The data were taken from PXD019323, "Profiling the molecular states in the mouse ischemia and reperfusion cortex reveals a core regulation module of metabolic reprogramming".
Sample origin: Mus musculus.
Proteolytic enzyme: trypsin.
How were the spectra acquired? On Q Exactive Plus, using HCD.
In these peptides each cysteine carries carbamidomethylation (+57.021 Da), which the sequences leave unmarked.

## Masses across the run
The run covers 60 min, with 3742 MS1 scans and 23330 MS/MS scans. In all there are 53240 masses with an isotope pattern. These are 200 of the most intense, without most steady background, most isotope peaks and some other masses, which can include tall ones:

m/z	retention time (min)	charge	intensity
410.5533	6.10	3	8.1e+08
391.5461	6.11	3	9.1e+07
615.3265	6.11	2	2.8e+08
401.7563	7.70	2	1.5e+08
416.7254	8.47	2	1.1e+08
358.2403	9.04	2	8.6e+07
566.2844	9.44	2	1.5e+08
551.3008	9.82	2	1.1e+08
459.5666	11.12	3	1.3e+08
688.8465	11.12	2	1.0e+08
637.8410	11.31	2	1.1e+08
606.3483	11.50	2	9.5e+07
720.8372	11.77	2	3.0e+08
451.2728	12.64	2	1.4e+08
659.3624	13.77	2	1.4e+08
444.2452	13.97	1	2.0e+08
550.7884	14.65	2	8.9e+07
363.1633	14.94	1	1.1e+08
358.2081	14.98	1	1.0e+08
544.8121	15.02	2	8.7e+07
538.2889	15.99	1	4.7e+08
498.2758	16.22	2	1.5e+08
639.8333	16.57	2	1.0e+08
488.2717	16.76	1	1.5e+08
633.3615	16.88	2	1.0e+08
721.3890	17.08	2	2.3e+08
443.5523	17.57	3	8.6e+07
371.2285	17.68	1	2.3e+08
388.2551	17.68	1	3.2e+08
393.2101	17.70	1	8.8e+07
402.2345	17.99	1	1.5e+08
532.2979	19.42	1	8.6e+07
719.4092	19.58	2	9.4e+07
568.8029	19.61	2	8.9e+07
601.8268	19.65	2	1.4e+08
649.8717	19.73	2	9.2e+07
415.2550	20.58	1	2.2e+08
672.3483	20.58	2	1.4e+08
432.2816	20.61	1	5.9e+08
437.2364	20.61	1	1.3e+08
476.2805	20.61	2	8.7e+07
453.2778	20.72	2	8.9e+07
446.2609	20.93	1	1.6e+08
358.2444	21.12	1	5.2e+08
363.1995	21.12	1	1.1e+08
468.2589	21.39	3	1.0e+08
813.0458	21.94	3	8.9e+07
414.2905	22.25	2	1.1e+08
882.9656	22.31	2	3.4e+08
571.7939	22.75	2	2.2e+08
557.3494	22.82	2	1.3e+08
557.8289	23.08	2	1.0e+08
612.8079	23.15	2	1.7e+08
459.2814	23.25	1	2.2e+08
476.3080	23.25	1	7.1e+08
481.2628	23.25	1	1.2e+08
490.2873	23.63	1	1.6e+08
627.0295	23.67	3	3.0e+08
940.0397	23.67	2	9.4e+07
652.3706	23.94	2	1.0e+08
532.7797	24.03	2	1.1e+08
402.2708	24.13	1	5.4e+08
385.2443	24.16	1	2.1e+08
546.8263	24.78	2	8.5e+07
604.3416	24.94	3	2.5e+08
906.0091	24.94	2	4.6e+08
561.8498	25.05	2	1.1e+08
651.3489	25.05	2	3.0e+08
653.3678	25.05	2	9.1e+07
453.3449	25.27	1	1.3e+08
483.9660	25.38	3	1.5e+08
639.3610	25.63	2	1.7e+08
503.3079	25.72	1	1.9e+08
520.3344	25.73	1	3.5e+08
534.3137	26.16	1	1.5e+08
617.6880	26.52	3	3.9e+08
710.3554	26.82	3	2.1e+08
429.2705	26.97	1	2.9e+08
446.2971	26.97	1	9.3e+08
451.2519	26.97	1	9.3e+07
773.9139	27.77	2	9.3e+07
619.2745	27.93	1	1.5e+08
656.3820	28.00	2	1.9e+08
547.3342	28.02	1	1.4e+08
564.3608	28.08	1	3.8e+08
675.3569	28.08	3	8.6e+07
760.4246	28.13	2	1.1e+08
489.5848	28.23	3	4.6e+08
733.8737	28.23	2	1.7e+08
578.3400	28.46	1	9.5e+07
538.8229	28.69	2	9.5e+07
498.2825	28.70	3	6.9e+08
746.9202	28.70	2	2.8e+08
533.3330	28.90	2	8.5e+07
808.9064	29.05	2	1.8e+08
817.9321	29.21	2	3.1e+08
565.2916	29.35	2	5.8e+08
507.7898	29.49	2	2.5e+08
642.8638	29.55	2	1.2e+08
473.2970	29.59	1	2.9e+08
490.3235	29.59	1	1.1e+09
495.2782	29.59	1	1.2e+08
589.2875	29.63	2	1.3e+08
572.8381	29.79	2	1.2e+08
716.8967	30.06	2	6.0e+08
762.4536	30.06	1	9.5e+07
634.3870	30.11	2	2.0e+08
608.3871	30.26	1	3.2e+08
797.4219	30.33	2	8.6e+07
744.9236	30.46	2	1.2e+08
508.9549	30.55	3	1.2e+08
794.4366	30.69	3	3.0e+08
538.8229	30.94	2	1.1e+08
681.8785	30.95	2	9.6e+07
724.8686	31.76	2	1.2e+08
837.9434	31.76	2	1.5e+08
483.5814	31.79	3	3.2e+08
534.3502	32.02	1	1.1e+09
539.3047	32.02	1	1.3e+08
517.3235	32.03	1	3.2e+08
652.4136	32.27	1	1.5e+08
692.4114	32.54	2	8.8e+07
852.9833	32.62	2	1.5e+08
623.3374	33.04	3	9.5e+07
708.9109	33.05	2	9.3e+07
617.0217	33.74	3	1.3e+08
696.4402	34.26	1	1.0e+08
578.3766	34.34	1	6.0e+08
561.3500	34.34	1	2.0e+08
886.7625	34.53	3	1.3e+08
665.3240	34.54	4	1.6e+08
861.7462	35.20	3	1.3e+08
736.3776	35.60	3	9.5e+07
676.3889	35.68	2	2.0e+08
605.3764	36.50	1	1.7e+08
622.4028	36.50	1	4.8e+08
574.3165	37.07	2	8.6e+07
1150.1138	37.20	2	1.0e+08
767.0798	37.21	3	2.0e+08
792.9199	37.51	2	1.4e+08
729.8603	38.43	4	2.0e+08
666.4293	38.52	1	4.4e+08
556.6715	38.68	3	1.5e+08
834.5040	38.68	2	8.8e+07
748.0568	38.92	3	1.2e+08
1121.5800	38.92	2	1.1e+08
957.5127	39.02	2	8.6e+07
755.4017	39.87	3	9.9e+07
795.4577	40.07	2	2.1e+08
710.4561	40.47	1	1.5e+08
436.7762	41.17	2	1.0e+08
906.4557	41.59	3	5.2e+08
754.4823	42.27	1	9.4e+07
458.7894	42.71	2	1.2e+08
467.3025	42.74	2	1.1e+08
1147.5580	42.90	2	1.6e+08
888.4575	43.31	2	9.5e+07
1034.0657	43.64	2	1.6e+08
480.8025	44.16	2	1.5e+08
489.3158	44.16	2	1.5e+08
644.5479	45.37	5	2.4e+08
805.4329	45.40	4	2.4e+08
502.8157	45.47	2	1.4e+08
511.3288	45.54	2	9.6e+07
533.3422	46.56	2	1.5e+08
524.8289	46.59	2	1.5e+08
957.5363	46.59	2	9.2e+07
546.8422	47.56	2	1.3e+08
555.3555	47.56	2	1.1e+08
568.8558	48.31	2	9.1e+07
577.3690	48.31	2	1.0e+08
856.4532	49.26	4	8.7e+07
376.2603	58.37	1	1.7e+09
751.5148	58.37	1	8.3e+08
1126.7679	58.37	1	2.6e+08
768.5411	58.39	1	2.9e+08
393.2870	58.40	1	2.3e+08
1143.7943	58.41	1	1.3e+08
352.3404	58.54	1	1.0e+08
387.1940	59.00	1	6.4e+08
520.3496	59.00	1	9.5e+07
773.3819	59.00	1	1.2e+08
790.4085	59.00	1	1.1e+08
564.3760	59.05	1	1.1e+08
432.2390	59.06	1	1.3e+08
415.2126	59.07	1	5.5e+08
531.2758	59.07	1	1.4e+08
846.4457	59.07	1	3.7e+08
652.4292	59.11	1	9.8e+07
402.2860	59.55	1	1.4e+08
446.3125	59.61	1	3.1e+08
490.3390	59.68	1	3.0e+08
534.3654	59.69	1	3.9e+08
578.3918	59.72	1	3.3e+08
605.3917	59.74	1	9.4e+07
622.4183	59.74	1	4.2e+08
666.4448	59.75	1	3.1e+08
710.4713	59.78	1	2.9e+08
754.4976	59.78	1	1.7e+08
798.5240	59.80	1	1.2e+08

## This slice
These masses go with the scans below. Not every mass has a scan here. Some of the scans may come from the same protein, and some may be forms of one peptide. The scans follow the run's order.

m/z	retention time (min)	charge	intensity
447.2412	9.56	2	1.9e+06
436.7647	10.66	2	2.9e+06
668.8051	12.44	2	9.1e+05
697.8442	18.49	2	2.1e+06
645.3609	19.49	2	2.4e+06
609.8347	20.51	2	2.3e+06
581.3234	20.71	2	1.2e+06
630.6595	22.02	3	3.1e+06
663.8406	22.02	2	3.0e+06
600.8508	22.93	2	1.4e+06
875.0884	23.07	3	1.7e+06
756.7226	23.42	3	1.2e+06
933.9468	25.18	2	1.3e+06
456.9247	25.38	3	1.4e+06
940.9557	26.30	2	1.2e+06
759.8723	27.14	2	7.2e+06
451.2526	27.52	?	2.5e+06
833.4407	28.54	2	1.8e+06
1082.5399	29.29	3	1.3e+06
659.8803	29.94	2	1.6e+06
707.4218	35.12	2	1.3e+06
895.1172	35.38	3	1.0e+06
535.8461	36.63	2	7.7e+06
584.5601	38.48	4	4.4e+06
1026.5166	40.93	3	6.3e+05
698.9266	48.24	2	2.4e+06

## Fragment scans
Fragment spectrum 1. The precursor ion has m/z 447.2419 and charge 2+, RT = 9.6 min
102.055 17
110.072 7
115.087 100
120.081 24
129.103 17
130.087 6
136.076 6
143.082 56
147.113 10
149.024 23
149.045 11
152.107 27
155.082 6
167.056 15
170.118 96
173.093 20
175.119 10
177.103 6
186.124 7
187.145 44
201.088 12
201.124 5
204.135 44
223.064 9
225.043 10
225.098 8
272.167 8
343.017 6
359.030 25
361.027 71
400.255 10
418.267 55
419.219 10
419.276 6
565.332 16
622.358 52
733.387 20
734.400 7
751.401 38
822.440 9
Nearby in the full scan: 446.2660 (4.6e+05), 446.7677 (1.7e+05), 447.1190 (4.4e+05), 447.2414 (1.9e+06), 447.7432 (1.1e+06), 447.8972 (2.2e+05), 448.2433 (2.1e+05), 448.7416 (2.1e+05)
Plausible peptides:
- AAEGFK(hib)GK [90%]
Interpreted peaks: 102.055 -> imm E, 115.087 -> a2, 120.081 -> imm F, 129.103 -> y1-H2O, 130.087 -> y1-NH3, 143.082 -> b2, 147.113 -> y1, 173.093 -> int(AE-CO), 186.124 -> y2-H2O, 201.088 -> int(AE), 204.135 -> y2, 400.255 -> y3-H2O, 418.267 -> y3, 565.332 -> y4, 622.358 -> y5, 733.387 -> y6-H2O, 751.401 -> y6, 822.440 -> y7

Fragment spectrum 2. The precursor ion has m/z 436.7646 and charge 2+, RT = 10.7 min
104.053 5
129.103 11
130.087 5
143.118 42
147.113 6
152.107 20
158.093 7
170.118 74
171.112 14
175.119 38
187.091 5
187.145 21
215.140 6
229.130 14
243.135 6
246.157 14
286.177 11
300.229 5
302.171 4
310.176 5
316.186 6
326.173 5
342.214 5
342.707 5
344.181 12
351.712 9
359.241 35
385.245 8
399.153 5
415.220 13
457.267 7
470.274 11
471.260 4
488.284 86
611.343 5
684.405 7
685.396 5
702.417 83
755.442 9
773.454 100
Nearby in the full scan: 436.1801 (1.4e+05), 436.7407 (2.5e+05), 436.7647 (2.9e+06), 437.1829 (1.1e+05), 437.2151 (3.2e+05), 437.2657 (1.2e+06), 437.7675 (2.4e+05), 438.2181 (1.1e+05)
Plausible peptides:
- VAK(hib)EIAR [90%]
Interpreted peaks: 143.118 -> a2, 158.093 -> y1-NH3, 171.112 -> b2, 175.119 -> y1, 215.140 -> int(EI-CO), 229.130 -> y2-NH3, 243.135 -> int(EI), 246.157 -> y2, 286.177 -> int(AK(hib)), 316.186 -> int(K(hib)E-CO), 326.173 -> int(K(hib)E-H2O), 342.214 -> y3-NH3, 342.707 -> y5-H2O 2+, 344.181 -> int(K(hib)E), 351.712 -> y5 2+, 359.241 -> y3, 385.245 -> b3, 415.220 -> int(AK(hib)E), 457.267 -> int(K(hib)EI), 470.274 -> y4-H2O, 471.260 -> y4-NH3, 488.284 -> y4, 684.405 -> y5-H2O, 685.396 -> y5-NH3, 702.417 -> y5, 755.442 -> y6-H2O, 773.454 -> y6

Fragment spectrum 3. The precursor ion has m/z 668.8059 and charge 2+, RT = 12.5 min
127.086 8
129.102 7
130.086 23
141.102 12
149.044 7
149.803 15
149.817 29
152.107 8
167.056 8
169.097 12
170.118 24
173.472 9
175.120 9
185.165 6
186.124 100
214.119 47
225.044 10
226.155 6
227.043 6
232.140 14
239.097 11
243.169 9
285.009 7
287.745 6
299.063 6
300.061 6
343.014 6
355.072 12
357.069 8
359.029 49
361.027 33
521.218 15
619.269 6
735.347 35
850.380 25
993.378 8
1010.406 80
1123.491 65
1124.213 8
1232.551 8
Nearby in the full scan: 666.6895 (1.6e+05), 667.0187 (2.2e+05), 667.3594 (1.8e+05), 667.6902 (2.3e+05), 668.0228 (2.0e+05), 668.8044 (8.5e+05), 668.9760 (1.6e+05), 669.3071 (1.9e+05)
Plausible peptides:
- NVICDK(hib)CEGR [90%]
Interpreted peaks: 175.120 -> y1, 186.124 -> a2, 214.119 -> b2, 232.140 -> y2, 521.218 -> y4, 735.347 -> y5, 850.380 -> y6, 993.378 -> y7-NH3, 1010.406 -> y7, 1123.491 -> y8

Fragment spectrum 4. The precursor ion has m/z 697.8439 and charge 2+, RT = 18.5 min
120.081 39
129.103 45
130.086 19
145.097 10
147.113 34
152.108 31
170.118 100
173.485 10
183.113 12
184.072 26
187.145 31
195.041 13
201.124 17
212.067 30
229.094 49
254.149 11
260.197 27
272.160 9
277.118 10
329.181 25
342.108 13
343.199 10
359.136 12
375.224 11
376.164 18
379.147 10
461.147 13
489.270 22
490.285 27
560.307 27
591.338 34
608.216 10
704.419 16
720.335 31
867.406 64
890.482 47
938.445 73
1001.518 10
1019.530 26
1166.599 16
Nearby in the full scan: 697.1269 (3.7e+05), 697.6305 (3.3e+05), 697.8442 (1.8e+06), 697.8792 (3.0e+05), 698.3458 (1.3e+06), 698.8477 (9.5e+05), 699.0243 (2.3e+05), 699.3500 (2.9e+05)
Plausible peptides:
- NNFEGEITK(hib)EK [90%]
Interpreted peaks: 120.081 -> imm F, 129.103 -> y1-H2O, 130.086 -> y1-NH3, 147.113 -> y1, 212.067 -> b2-NH3, 229.094 -> b2, 359.136 -> b3-NH3, 376.164 -> b3, 490.285 -> y3, 591.338 -> y4, 704.419 -> y5, 890.482 -> y7, 1001.518 -> y8-H2O, 1019.530 -> y8, 1166.599 -> y9

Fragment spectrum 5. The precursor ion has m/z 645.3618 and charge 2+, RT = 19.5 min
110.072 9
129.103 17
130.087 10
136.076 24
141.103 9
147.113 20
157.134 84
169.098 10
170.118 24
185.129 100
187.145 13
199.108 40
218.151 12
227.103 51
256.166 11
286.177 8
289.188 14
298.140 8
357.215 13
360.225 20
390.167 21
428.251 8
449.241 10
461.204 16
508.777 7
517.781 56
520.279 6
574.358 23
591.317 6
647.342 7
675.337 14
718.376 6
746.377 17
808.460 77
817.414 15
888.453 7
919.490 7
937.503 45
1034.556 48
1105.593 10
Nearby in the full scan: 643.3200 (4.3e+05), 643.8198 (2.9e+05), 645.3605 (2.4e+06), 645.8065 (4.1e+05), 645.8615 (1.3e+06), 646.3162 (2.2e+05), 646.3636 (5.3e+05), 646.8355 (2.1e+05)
Plausible peptides:
- ALAPEYAK(hib)AAAK [90%]
Interpreted peaks: 129.103 -> y1-H2O, 130.087 -> y1-NH3, 136.076 -> imm Y, 141.103 -> int(AP-CO), 147.113 -> y1, 157.134 -> a2, 169.098 -> int(AP), 185.129 -> b2, 199.108 -> int(PE-CO), 218.151 -> y2, 227.103 -> int(PE), 256.166 -> b3, 286.177 -> int(AK(hib)), 289.188 -> y3, 298.140 -> int(APE), 357.215 -> int(AK(hib)A), 360.225 -> y4, 390.167 -> int(PEY), 428.251 -> int(AK(hib)AA), 449.241 -> int(YAK(hib)), 461.204 -> int(APEY), 508.777 -> y9-H2O 2+, 517.781 -> y9 2+, 520.279 -> int(YAK(hib)A), 574.358 -> y5, 675.337 -> int(PEYAK(hib)), 746.377 -> int(PEYAK(hib)A), 808.460 -> y7, 919.490 -> y8-H2O, 937.503 -> y8, 1034.556 -> y9, 1105.593 -> y10

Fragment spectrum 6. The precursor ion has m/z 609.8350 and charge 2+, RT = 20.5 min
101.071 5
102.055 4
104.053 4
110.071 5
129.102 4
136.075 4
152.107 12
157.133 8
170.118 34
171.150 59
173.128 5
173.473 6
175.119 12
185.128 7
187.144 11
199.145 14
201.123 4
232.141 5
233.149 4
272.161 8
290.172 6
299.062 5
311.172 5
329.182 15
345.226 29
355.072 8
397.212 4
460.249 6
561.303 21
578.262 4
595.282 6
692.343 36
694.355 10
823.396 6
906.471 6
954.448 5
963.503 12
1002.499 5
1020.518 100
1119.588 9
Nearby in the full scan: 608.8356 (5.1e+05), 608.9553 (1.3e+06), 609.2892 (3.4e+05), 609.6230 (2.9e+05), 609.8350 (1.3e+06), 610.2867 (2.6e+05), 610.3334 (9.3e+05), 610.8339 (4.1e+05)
Plausible peptides:
- VVGGK(hib)MTDLGR [90%]
Interpreted peaks: 104.053 -> imm M, 171.150 -> a2, 175.119 -> y1, 199.145 -> b2, 232.141 -> y2, 272.161 -> int(GK(hib)), 329.182 -> int(GGK(hib)), 345.226 -> y3, 460.249 -> y4, 561.303 -> y5, 692.343 -> y6, 906.471 -> y7, 963.503 -> y8, 1002.499 -> y9-H2O, 1020.518 -> y9, 1119.588 -> y10

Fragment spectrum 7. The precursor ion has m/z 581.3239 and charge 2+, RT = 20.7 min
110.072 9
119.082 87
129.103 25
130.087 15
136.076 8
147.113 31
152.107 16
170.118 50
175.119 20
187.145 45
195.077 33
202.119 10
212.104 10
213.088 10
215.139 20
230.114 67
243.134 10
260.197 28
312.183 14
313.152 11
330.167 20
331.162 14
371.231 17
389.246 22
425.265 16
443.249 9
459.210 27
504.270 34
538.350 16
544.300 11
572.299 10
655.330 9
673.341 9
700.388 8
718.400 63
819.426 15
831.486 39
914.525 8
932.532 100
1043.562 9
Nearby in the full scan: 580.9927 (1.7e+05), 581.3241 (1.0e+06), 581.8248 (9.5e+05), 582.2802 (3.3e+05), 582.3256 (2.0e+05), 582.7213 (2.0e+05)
Plausible peptides:
- TQTLK(hib)DELK [90%]
Interpreted peaks: 129.103 -> y1-H2O, 130.087 -> y1-NH3, 147.113 -> y1, 187.145 -> int(TL-CO), 202.119 -> a2, 212.104 -> b2-H2O, 213.088 -> b2-NH3, 215.139 -> int(TL), 230.114 -> b2, 243.134 -> int(EL), 260.197 -> y2, 313.152 -> b3-H2O, 330.167 -> int(K(hib)D), 331.162 -> b3, 371.231 -> y3-H2O, 443.249 -> int(LK(hib)D), 459.210 -> int(K(hib)DE), 504.270 -> y4, 544.300 -> int(TLK(hib)D), 700.388 -> y5-H2O, 718.400 -> y5, 831.486 -> y6, 914.525 -> y7-H2O, 932.532 -> y7, 1043.562 -> y8-NH3

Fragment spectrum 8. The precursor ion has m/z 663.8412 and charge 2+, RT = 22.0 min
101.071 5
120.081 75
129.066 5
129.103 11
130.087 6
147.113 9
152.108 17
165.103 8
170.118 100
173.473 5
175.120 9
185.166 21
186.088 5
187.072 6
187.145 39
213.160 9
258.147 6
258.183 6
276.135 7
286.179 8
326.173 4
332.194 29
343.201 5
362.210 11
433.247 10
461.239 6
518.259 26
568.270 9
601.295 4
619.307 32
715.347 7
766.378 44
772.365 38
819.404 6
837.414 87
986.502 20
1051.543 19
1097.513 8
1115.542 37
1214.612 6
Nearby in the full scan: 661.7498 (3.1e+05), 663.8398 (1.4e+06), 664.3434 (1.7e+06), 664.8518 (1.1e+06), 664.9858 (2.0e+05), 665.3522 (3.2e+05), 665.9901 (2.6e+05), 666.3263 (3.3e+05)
Plausible peptides:
- GAFK(hib)AFTGEGQK [90%]
Interpreted peaks: 101.071 -> a2, 120.081 -> imm F, 129.066 -> b2, 129.103 -> y1-H2O, 130.087 -> y1-NH3, 147.113 -> y1, 186.088 -> int(GQ), 187.072 -> int(GE), 258.147 -> y2-NH3, 258.183 -> int(K(hib)A-CO), 276.135 -> b3, 286.179 -> int(K(hib)A), 332.194 -> y3, 362.210 -> int(FK(hib)), 433.247 -> int(AFK(hib)), 461.239 -> y4, 518.259 -> y5, 601.295 -> y6-H2O, 619.307 -> y6, 766.378 -> y7, 819.404 -> y8-H2O, 837.414 -> y8, 1051.543 -> y9

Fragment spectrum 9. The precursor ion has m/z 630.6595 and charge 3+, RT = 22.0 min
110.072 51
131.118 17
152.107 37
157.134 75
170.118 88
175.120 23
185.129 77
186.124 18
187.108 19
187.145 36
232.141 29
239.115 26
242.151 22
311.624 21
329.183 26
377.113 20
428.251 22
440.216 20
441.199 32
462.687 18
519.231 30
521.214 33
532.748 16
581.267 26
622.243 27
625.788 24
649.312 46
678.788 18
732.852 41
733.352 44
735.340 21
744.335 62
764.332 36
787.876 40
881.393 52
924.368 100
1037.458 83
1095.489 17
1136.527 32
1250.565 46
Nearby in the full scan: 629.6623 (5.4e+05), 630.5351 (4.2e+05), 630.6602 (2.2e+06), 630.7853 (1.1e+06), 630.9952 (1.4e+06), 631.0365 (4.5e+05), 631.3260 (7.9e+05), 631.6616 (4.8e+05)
Against scan 3, the neutral mass is about 553.36 Da heavier. Shared peaks include scan 3's y1, y2 and y4.
Plausible peptides:
- LALQK(hib)NVICDKCEGR [90%]
Interpreted peaks: 157.134 -> a2, 175.120 -> y1, 185.129 -> b2, 232.141 -> y2, 242.151 -> int(LQ), 329.183 -> int(K(hib)N), 428.251 -> int(K(hib)NV), 462.687 -> y7 2+, 519.231 -> y8 2+, 521.214 -> y4, 625.788 -> y10 2+, 649.312 -> y5, 732.852 -> y11 2+, 733.352 -> y11 2+ isotope, 764.332 -> y6, 787.876 -> y12-H2O 2+, 924.368 -> y7, 1037.458 -> y8, 1136.527 -> y9, 1250.565 -> y10

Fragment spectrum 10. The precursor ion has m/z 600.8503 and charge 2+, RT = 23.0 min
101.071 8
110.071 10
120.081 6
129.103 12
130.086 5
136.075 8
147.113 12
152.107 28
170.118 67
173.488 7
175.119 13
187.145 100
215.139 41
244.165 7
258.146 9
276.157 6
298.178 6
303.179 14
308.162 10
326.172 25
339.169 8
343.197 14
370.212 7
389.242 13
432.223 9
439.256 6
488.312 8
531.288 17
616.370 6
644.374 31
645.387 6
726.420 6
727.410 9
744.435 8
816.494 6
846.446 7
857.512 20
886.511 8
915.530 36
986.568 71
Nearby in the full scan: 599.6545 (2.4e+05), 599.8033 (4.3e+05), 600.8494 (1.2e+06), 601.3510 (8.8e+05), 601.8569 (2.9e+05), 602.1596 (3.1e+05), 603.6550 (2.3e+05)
Plausible peptides:
- TLAGK(hib)LVEQR [90%]
Interpreted peaks: 101.071 -> imm Q, 175.119 -> y1, 187.145 -> a2, 215.139 -> b2, 303.179 -> y2, 343.197 -> b4, 432.223 -> y3, 531.288 -> y4, 644.374 -> y5, 915.530 -> y7, 986.568 -> y8

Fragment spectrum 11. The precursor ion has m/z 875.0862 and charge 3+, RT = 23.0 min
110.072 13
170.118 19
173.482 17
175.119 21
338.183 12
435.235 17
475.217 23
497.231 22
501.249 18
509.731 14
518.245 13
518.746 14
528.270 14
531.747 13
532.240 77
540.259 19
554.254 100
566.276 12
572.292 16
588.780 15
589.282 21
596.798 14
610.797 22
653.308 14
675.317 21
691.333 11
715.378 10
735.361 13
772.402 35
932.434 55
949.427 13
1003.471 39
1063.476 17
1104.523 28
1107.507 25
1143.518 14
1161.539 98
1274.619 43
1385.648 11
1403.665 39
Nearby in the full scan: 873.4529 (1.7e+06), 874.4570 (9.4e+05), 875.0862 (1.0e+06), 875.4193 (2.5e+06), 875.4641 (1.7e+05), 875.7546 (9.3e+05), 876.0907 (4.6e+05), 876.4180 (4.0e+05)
Plausible peptides:
- GK(lac)ETEYQALQETNMKFSMM(ox)LR [25%]
- GK(lac)ETEYQALQETNMKFSM(ox)MLR [5%]
- another sequence or form [70%]
Interpreted peaks for the leading candidate: 175.119 -> y1, 435.235 -> y3, 566.276 -> y4, 610.797 -> b10 2+, 653.308 -> y5, 675.317 -> b11 2+, 1274.619 -> y10, 1385.648 -> y11-H2O, 1403.665 -> y11

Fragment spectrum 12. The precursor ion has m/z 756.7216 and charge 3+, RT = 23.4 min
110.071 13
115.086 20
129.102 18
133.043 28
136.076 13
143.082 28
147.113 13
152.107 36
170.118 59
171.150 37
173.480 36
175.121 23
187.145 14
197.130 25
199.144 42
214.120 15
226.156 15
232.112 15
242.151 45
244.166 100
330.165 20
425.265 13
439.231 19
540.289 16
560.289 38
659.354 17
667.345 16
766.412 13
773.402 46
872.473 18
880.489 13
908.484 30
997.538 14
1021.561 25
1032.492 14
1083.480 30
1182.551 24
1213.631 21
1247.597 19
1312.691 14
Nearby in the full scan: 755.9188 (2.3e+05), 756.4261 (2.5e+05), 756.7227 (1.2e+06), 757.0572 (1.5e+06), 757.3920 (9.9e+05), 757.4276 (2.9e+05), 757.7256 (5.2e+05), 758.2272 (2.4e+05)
Plausible peptides:
- AAVVESHK(hib)LGGTCVNVGCVPK [85%]
- another sequence or form [15%]
Interpreted peaks: 110.071 -> imm H, 115.086 -> a2, 129.102 -> y1-H2O, 133.043 -> imm C(cam), 143.082 -> b2, 147.113 -> y1, 171.150 -> int(VV-CO), 197.130 -> int(VP), 199.144 -> int(VV), 214.120 -> int(VN), 226.156 -> y2-H2O, 242.151 -> b3, 244.166 -> y2, 439.231 -> int(SHK(hib)), 560.289 -> y5, 659.354 -> y6, 773.402 -> y7, 872.473 -> y8, 880.489 -> a8, 908.484 -> b8, 1021.561 -> b9, 1032.492 -> y9, 1247.597 -> y12

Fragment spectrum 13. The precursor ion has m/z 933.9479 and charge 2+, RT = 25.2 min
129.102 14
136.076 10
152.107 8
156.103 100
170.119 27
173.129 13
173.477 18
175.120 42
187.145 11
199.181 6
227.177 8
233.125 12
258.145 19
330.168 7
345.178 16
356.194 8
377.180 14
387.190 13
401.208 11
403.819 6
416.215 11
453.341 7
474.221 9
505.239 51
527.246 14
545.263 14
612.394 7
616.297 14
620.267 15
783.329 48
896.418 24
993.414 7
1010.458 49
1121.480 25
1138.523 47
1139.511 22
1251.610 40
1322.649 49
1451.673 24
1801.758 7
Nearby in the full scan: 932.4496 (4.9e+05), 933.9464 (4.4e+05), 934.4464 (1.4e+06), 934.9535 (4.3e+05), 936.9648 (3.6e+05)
Plausible peptides:
- ASGK(lac)EALQNIYDQSDR [90%]
Interpreted peaks: 136.076 -> imm Y, 175.120 -> y1, 258.145 -> int(GK(lac)), 330.168 -> int(K(lac)E), 345.178 -> int(SGK(lac)), 356.194 -> int(LQN), 377.180 -> y3, 387.190 -> int(GK(lac)E), 401.208 -> int(K(lac)EA), 416.215 -> b4, 474.221 -> int(SGK(lac)E), 505.239 -> y4, 527.246 -> b5-H2O, 545.263 -> b5, 616.297 -> b6, 620.267 -> y5, 783.329 -> y6, 896.418 -> y7, 1010.458 -> y8, 1121.480 -> y9-NH3, 1138.523 -> y9, 1251.610 -> y10, 1322.649 -> y11, 1451.673 -> y12

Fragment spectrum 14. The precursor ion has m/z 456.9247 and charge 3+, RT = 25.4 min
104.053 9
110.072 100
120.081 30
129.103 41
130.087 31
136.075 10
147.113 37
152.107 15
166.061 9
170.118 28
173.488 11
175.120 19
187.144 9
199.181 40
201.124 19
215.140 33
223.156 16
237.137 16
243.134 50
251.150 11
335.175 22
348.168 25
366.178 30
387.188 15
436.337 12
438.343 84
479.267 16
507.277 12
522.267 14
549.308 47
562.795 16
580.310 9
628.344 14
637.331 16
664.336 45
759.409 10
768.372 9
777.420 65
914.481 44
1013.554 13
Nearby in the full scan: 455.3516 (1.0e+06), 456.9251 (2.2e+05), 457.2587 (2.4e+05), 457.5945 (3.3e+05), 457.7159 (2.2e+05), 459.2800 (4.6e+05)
Plausible peptides:
- ILEVHIDK(hib)GMK [85%]
- another sequence or form [15%]
Interpreted peaks: 104.053 -> imm M, 110.072 -> imm H, 129.103 -> y1-H2O, 130.087 -> y1-NH3, 147.113 -> y1, 199.181 -> a2, 215.140 -> int(LE-CO), 223.156 -> int(HI-CO), 237.137 -> int(VH), 243.134 -> int(LE), 251.150 -> int(HI), 335.175 -> y3, 348.168 -> int(EVH-H2O), 366.178 -> int(EVH), 387.188 -> int(DK(hib)G), 507.277 -> y8 2+, 549.308 -> y4, 562.795 -> y9-H2O 2+, 580.310 -> int(HIDK(hib)), 628.344 -> y10 2+, 664.336 -> y5, 759.409 -> y6-H2O, 777.420 -> y6, 914.481 -> y7, 1013.554 -> y8

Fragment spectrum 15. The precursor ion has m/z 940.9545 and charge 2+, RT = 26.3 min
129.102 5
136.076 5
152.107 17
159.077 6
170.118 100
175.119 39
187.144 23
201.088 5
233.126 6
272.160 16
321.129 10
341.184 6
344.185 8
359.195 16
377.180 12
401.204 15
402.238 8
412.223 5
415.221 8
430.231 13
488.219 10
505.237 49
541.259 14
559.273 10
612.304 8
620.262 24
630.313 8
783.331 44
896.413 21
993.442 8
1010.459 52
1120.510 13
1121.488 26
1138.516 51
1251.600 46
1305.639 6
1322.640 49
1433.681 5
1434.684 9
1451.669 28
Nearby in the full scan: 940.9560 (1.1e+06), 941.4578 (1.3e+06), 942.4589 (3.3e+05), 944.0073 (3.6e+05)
Compared with scan 13, the neutral mass is about 14.01 Da heavier. Shared peaks include that scan's y5, y6, y7, y8, y9, y10, y11 and y12. Shifted by that mass: scan 13's b4 to 430.231, b5 to 559.273, b6 to 630.313.
Plausible peptides:
- ASGK(hib)EALQNIYDQSDR [90%]
Interpreted peaks: 136.076 -> imm Y, 159.077 -> b2, 175.119 -> y1, 201.088 -> int(EA), 272.160 -> int(GK(hib)), 341.184 -> int(SGK(hib)-H2O), 344.185 -> int(K(hib)E), 359.195 -> int(SGK(hib)), 377.180 -> y3, 401.204 -> int(GK(hib)E), 402.238 -> a4, 412.223 -> b4-H2O, 415.221 -> int(K(hib)EA), 430.231 -> b4, 505.237 -> y4, 541.259 -> b5-H2O, 559.273 -> b5, 612.304 -> b6-H2O, 620.262 -> y5, 630.313 -> b6, 783.331 -> y6, 896.413 -> y7, 1010.459 -> y8, 1120.510 -> y9-H2O, 1121.488 -> y9-NH3, 1138.516 -> y9, 1251.600 -> y10, 1322.640 -> y11, 1433.681 -> y12-H2O, 1451.669 -> y12

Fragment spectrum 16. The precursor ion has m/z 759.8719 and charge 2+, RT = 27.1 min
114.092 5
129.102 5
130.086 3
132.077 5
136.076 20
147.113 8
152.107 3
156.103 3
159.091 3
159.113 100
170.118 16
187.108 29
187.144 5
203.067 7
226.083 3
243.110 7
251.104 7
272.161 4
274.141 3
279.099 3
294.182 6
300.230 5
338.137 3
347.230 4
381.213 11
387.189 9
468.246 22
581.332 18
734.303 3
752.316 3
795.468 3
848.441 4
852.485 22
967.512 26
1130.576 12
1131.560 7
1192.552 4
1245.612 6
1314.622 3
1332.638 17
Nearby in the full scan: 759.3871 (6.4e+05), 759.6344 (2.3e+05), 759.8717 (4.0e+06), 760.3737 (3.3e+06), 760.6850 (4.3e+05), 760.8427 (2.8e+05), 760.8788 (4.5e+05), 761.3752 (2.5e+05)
Plausible peptides:
- SVSDYDGK(hib)LSSFK [90%]
Interpreted peaks: 129.102 -> y1-H2O, 130.086 -> y1-NH3, 136.076 -> imm Y, 147.113 -> y1, 159.113 -> a2, 187.108 -> b2, 203.067 -> int(SD), 251.104 -> int(DY-CO), 272.161 -> int(GK(hib)), 274.141 -> b3, 279.099 -> int(DY), 294.182 -> y2, 381.213 -> y3, 387.189 -> int(DGK(hib)), 468.246 -> y4, 581.332 -> y5, 795.468 -> y6, 852.485 -> y7, 967.512 -> y8, 1130.576 -> y9, 1245.612 -> y10, 1314.622 -> y11-H2O, 1332.638 -> y11

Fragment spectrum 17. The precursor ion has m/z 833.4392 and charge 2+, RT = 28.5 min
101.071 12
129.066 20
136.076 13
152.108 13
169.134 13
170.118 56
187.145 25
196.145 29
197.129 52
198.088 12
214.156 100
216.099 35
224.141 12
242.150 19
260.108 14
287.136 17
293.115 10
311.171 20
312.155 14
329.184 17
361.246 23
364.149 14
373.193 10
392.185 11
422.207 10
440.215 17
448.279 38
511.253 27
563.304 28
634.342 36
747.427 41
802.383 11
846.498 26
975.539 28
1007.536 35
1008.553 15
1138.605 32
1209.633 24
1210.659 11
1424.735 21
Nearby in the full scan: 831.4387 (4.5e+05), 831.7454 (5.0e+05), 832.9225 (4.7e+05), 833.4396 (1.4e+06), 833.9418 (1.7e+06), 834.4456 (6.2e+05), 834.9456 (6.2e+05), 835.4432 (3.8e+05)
Plausible peptides:
- QISQAYEVLADSK(hib)K [80%]
- QISQAYEVLADSKK(hib) [10%]
Interpreted peaks for the leading candidate: 101.071 -> a1, 136.076 -> imm Y, 198.088 -> int(SQ-H2O), 214.156 -> a2, 216.099 -> int(SQ), 224.141 -> b2-H2O, 242.150 -> b2, 287.136 -> int(SQA), 293.115 -> int(YE), 311.171 -> b3-H2O, 312.155 -> b3-NH3, 329.184 -> b3, 361.246 -> y2, 364.149 -> int(AYE), 392.185 -> int(YEV), 440.215 -> b4-NH3, 448.279 -> y3, 511.253 -> b5-NH3, 563.304 -> y4, 634.342 -> y5, 747.427 -> y6, 802.383 -> b7-H2O, 846.498 -> y7, 975.539 -> y8, 1138.605 -> y9, 1209.633 -> y10, 1424.735 -> y12

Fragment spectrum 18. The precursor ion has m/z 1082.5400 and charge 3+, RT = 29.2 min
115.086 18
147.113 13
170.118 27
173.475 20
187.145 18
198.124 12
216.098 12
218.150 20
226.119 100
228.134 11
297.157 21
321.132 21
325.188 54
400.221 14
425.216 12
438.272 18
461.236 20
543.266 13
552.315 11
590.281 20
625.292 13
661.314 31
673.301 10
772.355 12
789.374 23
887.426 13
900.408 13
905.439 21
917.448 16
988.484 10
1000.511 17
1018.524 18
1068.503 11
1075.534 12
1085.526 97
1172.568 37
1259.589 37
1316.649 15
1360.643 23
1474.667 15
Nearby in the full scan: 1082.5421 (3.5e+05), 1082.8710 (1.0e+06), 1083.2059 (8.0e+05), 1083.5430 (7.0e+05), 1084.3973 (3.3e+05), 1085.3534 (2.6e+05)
Plausible peptides:
- AFTGEGQK(hib)LGSTAPQVLNTSSPAQQAENEAK [90%]
Interpreted peaks: 147.113 -> y1, 198.124 -> int(PQ-CO), 216.098 -> int(NT), 218.150 -> y2, 226.119 -> int(PQ), 228.134 -> int(QV), 297.157 -> int(APQ), 325.188 -> int(PQV), 400.221 -> int(GQK(hib)), 425.216 -> int(PAQQ), 438.272 -> int(PQVL), 461.236 -> y4, 543.266 -> y10 2+, 552.315 -> int(PQVLN), 590.281 -> y5, 625.292 -> int(PAQQAE), 661.314 -> y6, 673.301 -> b7-H2O, 772.355 -> y7-NH3, 789.374 -> y7, 887.426 -> b8-H2O, 900.408 -> y8-NH3, 905.439 -> b8, 917.448 -> y8, 988.484 -> y9, 1000.511 -> b9-H2O, 1018.524 -> b9, 1068.503 -> y10-NH3, 1075.534 -> b10, 1085.526 -> y10, 1172.568 -> y11, 1259.589 -> y12, 1316.649 -> b13-H2O, 1360.643 -> y13, 1474.667 -> y14

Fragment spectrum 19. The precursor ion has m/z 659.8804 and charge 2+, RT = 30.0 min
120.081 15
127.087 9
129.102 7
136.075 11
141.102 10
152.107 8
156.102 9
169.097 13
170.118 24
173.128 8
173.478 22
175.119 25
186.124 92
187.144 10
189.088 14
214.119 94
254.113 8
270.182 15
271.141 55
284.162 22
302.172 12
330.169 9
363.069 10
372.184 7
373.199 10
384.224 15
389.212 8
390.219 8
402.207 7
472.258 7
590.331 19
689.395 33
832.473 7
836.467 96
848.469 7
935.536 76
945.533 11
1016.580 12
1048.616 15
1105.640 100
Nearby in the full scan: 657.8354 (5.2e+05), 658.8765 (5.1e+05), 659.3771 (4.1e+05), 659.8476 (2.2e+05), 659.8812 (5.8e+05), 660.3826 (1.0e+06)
Plausible peptides:
- NVGLVFVNSK(hib)R [90%]
Interpreted peaks: 120.081 -> imm F, 175.119 -> y1, 186.124 -> a2, 214.119 -> b2, 254.113 -> b3-NH3, 270.182 -> int(VGL), 271.141 -> b3, 284.162 -> int(SK(hib)-H2O), 302.172 -> int(SK(hib)), 384.224 -> b4, 590.331 -> y4, 689.395 -> y5, 836.467 -> y6, 935.536 -> y7, 1048.616 -> y8, 1105.640 -> y9

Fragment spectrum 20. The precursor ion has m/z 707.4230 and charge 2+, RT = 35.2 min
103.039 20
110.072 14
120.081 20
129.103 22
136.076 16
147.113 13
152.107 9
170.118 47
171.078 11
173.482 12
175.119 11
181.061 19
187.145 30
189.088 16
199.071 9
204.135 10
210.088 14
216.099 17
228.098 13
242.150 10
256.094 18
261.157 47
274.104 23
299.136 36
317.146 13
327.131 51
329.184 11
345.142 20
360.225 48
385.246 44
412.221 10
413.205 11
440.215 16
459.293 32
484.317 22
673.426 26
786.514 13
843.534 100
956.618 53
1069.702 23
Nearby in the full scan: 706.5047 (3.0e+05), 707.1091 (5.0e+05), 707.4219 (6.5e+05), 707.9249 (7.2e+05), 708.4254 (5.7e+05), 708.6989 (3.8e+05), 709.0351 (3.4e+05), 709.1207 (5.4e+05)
Plausible peptides:
- ESGALLGLK(hib)VVGGK [90%]
Interpreted peaks: 129.103 -> y1-H2O, 147.113 -> y1, 189.088 -> a2, 199.071 -> b2-H2O, 204.135 -> y2, 216.099 -> int(SGA), 242.150 -> int(GAL), 256.094 -> b3-H2O, 261.157 -> y3, 274.104 -> b3, 317.146 -> a4, 327.131 -> b4-H2O, 329.184 -> int(SGAL), 345.142 -> b4, 360.225 -> y4, 385.246 -> y7-NH3 2+, 440.215 -> b5-H2O, 459.293 -> y5, 484.317 -> int(GLK(hib)V), 673.426 -> y6, 786.514 -> y7, 843.534 -> y8, 956.618 -> y9, 1069.702 -> y10

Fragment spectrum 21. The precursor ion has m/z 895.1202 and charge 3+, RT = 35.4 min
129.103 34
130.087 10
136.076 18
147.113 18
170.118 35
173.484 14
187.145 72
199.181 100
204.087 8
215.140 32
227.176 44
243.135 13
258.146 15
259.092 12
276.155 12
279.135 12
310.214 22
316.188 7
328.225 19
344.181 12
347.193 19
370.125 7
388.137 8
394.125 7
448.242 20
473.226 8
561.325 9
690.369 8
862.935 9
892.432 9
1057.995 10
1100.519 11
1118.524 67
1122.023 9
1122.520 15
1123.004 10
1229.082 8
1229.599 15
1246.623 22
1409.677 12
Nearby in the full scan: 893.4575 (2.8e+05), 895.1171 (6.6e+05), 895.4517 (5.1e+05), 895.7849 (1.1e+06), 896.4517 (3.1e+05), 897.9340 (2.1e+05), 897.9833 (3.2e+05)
Plausible peptides:
- LITLEEEMTK(hib)YKPESDELTAEK [85%]
- another sequence or form [15%]
Interpreted peaks: 129.103 -> y1-H2O, 130.087 -> y1-NH3, 136.076 -> imm Y, 147.113 -> y1, 187.145 -> int(IT-CO), 199.181 -> a2, 215.140 -> int(IT), 227.176 -> b2, 243.135 -> int(LE), 258.146 -> y2-H2O, 259.092 -> int(EE), 276.155 -> y2, 310.214 -> b3-H2O, 316.188 -> int(TK(hib)), 328.225 -> b3, 344.181 -> int(TLE), 347.193 -> y3, 370.125 -> int(EEE-H2O), 388.137 -> int(EEE), 448.242 -> y4, 473.226 -> int(TLEE), 561.325 -> y5, 690.369 -> y6, 862.935 -> y14 2+, 892.432 -> y8, 1100.519 -> y10-H2O, 1118.524 -> y10, 1122.023 -> y18 2+, 1122.520 -> y18 2+ isotope, 1229.082 -> y20 2+, 1229.599 -> y11-NH3, 1246.623 -> y11, 1409.677 -> y12

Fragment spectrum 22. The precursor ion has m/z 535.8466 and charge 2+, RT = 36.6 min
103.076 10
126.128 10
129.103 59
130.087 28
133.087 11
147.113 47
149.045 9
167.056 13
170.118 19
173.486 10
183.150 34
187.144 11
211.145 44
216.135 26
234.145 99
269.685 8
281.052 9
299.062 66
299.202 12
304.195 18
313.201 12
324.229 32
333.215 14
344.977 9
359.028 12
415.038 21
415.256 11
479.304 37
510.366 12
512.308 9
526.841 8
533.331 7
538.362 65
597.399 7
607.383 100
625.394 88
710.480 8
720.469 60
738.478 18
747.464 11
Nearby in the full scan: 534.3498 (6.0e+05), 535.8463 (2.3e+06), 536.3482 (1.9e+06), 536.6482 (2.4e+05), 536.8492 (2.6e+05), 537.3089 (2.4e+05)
Plausible peptides:
- LLK(hib)SLPVSK [45%]
- another sequence or form [55%]
Interpreted peaks: 129.103 -> y1-H2O, 130.087 -> y1-NH3, 147.113 -> y1, 216.135 -> y2-H2O, 234.145 -> y2, 333.215 -> y3, 415.256 -> int(LK(hib)S), 479.304 -> y8 2+, 512.308 -> int(K(hib)SLP), 526.841 -> precursor-H2O 2+, 710.480 -> a6, 720.469 -> b6-H2O, 738.478 -> b6

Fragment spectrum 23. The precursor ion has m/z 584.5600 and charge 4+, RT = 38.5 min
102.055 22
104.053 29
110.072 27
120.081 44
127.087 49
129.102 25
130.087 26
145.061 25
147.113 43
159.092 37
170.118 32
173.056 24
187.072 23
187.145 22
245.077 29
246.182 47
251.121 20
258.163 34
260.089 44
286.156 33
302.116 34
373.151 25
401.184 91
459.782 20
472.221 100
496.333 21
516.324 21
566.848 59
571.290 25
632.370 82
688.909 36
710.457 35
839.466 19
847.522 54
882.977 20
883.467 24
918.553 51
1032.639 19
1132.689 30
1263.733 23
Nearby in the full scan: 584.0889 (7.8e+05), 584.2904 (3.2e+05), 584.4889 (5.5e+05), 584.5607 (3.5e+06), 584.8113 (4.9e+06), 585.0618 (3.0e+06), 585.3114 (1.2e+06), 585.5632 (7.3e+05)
Plausible peptides:
- VWDAVSGDELMTLAHK(hib)HIVK [90%]
Interpreted peaks: 102.055 -> imm E, 104.053 -> imm M, 110.072 -> imm H, 129.102 -> y1-H2O, 130.087 -> y1-NH3, 145.061 -> int(SG), 147.113 -> y1, 159.092 -> imm W, 173.056 -> int(GD), 187.072 -> int(DA), 245.077 -> int(DE), 246.182 -> y2, 258.163 -> a2, 260.089 -> int(SGD), 286.156 -> b2, 302.116 -> int(WD), 373.151 -> int(WDA), 401.184 -> b3, 459.782 -> y7 2+, 472.221 -> b4, 496.333 -> y4, 516.324 -> y8 2+, 566.848 -> y9 2+, 571.290 -> b5, 632.370 -> y10 2+, 688.909 -> y11 2+, 710.457 -> y5, 839.466 -> y14 2+, 847.522 -> y6, 882.977 -> y15 2+, 918.553 -> y7, 1132.689 -> y9, 1263.733 -> y10

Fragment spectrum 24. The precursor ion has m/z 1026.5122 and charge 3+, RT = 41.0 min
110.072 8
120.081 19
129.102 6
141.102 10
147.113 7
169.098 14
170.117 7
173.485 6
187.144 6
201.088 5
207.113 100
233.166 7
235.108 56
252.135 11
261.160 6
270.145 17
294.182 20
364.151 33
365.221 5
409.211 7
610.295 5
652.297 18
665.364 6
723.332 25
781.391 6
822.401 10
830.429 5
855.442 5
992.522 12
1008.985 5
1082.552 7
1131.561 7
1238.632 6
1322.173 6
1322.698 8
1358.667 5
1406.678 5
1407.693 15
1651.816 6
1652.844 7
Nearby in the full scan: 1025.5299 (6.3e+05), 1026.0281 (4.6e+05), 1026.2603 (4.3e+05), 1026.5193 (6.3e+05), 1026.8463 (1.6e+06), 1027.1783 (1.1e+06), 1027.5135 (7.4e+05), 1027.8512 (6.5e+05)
Plausible peptides:
- SFEAPATINSASLHPEK(hib)EFLVAGGEDFK [40%]
- another sequence or form [60%]
Interpreted peaks: 110.072 -> imm H, 120.081 -> imm F, 129.102 -> y1-H2O, 141.102 -> int(AP-CO), 147.113 -> y1, 169.098 -> int(AP), 201.088 -> int(EA), 207.113 -> a2, 233.166 -> int(FL-CO), 235.108 -> b2, 252.135 -> int(PAT-H2O), 261.160 -> int(FL), 270.145 -> int(PAT), 294.182 -> y2, 364.151 -> b3, 409.211 -> y3, 652.297 -> y6, 723.332 -> y7, 822.401 -> y8, 830.429 -> int(PEK(hib)EFL), 1082.552 -> y10, 1322.173 -> y24 2+, 1651.816 -> y14

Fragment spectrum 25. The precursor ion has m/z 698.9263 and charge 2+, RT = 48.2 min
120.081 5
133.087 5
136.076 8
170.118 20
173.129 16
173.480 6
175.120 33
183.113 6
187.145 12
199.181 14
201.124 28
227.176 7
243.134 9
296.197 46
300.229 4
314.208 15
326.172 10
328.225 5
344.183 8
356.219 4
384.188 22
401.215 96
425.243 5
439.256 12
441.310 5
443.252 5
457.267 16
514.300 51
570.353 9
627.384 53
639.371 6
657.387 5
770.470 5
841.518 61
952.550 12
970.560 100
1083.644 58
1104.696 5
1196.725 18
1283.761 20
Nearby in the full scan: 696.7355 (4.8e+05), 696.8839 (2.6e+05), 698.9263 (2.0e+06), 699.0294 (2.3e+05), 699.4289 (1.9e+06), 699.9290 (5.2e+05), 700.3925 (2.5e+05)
Plausible peptides:
- LSLLEK(hib)LLPER [90%]
Interpreted peaks: 173.129 -> a2, 175.120 -> y1, 183.113 -> b2-H2O, 199.181 -> int(LL-CO), 201.124 -> b2, 227.176 -> int(LL), 243.134 -> int(LE), 296.197 -> b3-H2O, 300.229 -> int(K(hib)L-CO), 314.208 -> b3, 326.172 -> int(EK(hib)-H2O), 328.225 -> int(K(hib)L), 344.183 -> int(EK(hib)), 356.219 -> int(LLE), 384.188 -> y3-NH3, 401.215 -> y3, 439.256 -> int(LEK(hib)-H2O), 441.310 -> int(K(hib)LL), 443.252 -> int(SLLE), 457.267 -> int(LEK(hib)), 514.300 -> y4, 570.353 -> int(LLEK(hib)), 627.384 -> y5, 770.470 -> b6, 841.518 -> y6, 952.550 -> y7-H2O, 970.560 -> y7, 1083.644 -> y8, 1196.725 -> y9, 1283.761 -> y10

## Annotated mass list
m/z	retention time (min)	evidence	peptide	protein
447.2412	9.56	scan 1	AAEGFK(hib)GK	P4hb
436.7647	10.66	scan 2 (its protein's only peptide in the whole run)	VAK(hib)EIAR	Cuta (rests on one peptide)
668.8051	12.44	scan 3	NVICDK(hib)CEGR	Dnaja1
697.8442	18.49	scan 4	NNFEGEITK(hib)EK	P4hb
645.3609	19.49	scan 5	ALAPEYAK(hib)AAAK	P4hb
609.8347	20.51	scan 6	VVGGK(hib)MTDLGR	Rims1
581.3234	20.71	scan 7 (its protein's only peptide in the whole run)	TQTLK(hib)DELK	Ptgds (rests on one peptide)
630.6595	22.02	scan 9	LALQK(hib)NVICDKCEGR	Dnaja1
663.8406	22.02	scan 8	GAFK(hib)AFTGEGQK	Nsfl1c
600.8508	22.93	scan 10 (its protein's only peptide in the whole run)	TLAGK(hib)LVEQR	Elp1 (rests on one peptide)
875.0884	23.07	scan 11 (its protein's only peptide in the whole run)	GK(lac)ETEYQALQETNMKFSMM(ox)LR (only a guess)	Trip11, if the peptide is right (rests on one peptide)
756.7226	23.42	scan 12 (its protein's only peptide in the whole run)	AAVVESHK(hib)LGGTCVNVGCVPK	Gsr (rests on one peptide)
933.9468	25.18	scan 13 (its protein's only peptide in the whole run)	ASGK(lac)EALQNIYDQSDR	Dpysl2 (rests on one peptide)
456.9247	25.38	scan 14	ILEVHIDK(hib)GMK	Dnaja1
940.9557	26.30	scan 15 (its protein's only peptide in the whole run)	ASGK(hib)EALQNIYDQSDR	Dpysl2 (rests on one peptide)
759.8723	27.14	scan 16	SVSDYDGK(hib)LSSFK	P4hb
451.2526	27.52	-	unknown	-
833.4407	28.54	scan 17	QISQAYEVLADSK(hib)K (site uncertain)	Dnaja1
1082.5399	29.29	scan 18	AFTGEGQK(hib)LGSTAPQVLNTSSPAQQAENEAK	Nsfl1c
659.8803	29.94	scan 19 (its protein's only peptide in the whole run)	NVGLVFVNSK(hib)R	Ankh (rests on one peptide)
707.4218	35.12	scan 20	ESGALLGLK(hib)VVGGK	Rims1
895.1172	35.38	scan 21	LITLEEEMTK(hib)YKPESDELTAEK	P4hb
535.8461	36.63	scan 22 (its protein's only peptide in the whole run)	LLK(hib)SLPVSK (only a guess)	Efcab3, if the peptide is right (rests on one peptide)
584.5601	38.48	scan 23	VWDAVSGDELMTLAHK(hib)HIVK	Strap
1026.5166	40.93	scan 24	SFEAPATINSASLHPEK(hib)EFLVAGGEDFK (only a guess)	Strap, if the peptide is right
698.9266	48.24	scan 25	LSLLEK(hib)LLPER	Dnaja1

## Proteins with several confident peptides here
- Scans 1, 4, 5, 16 and 21: 5 peptides of Protein disulfide-isomerase (P4hb, P09103). These scans cover residues 60-71, 216-226, 266-278, 280-287 and 319-340 of its 509 residues.
- Scans 3, 9, 14, 17 and 25: 5 peptides of DnaJ homolog subfamily A member 1 (Dnaja1, P63037). These scans cover residues 47-60, 126-140, 207-217 and 339-349 of its 397 residues.
- Scans 6 and 20: 2 peptides of Regulating synaptic membrane exocytosis protein 1 (Rims1, Q99NE5). These scans cover residues 446-465 of its 1463 residues.
- Scans 8 and 18: 2 peptides of NSFL1 cofactor p47 (Nsfl1c, Q9CZ44). These scans cover residues 248-282 of its 370 residues.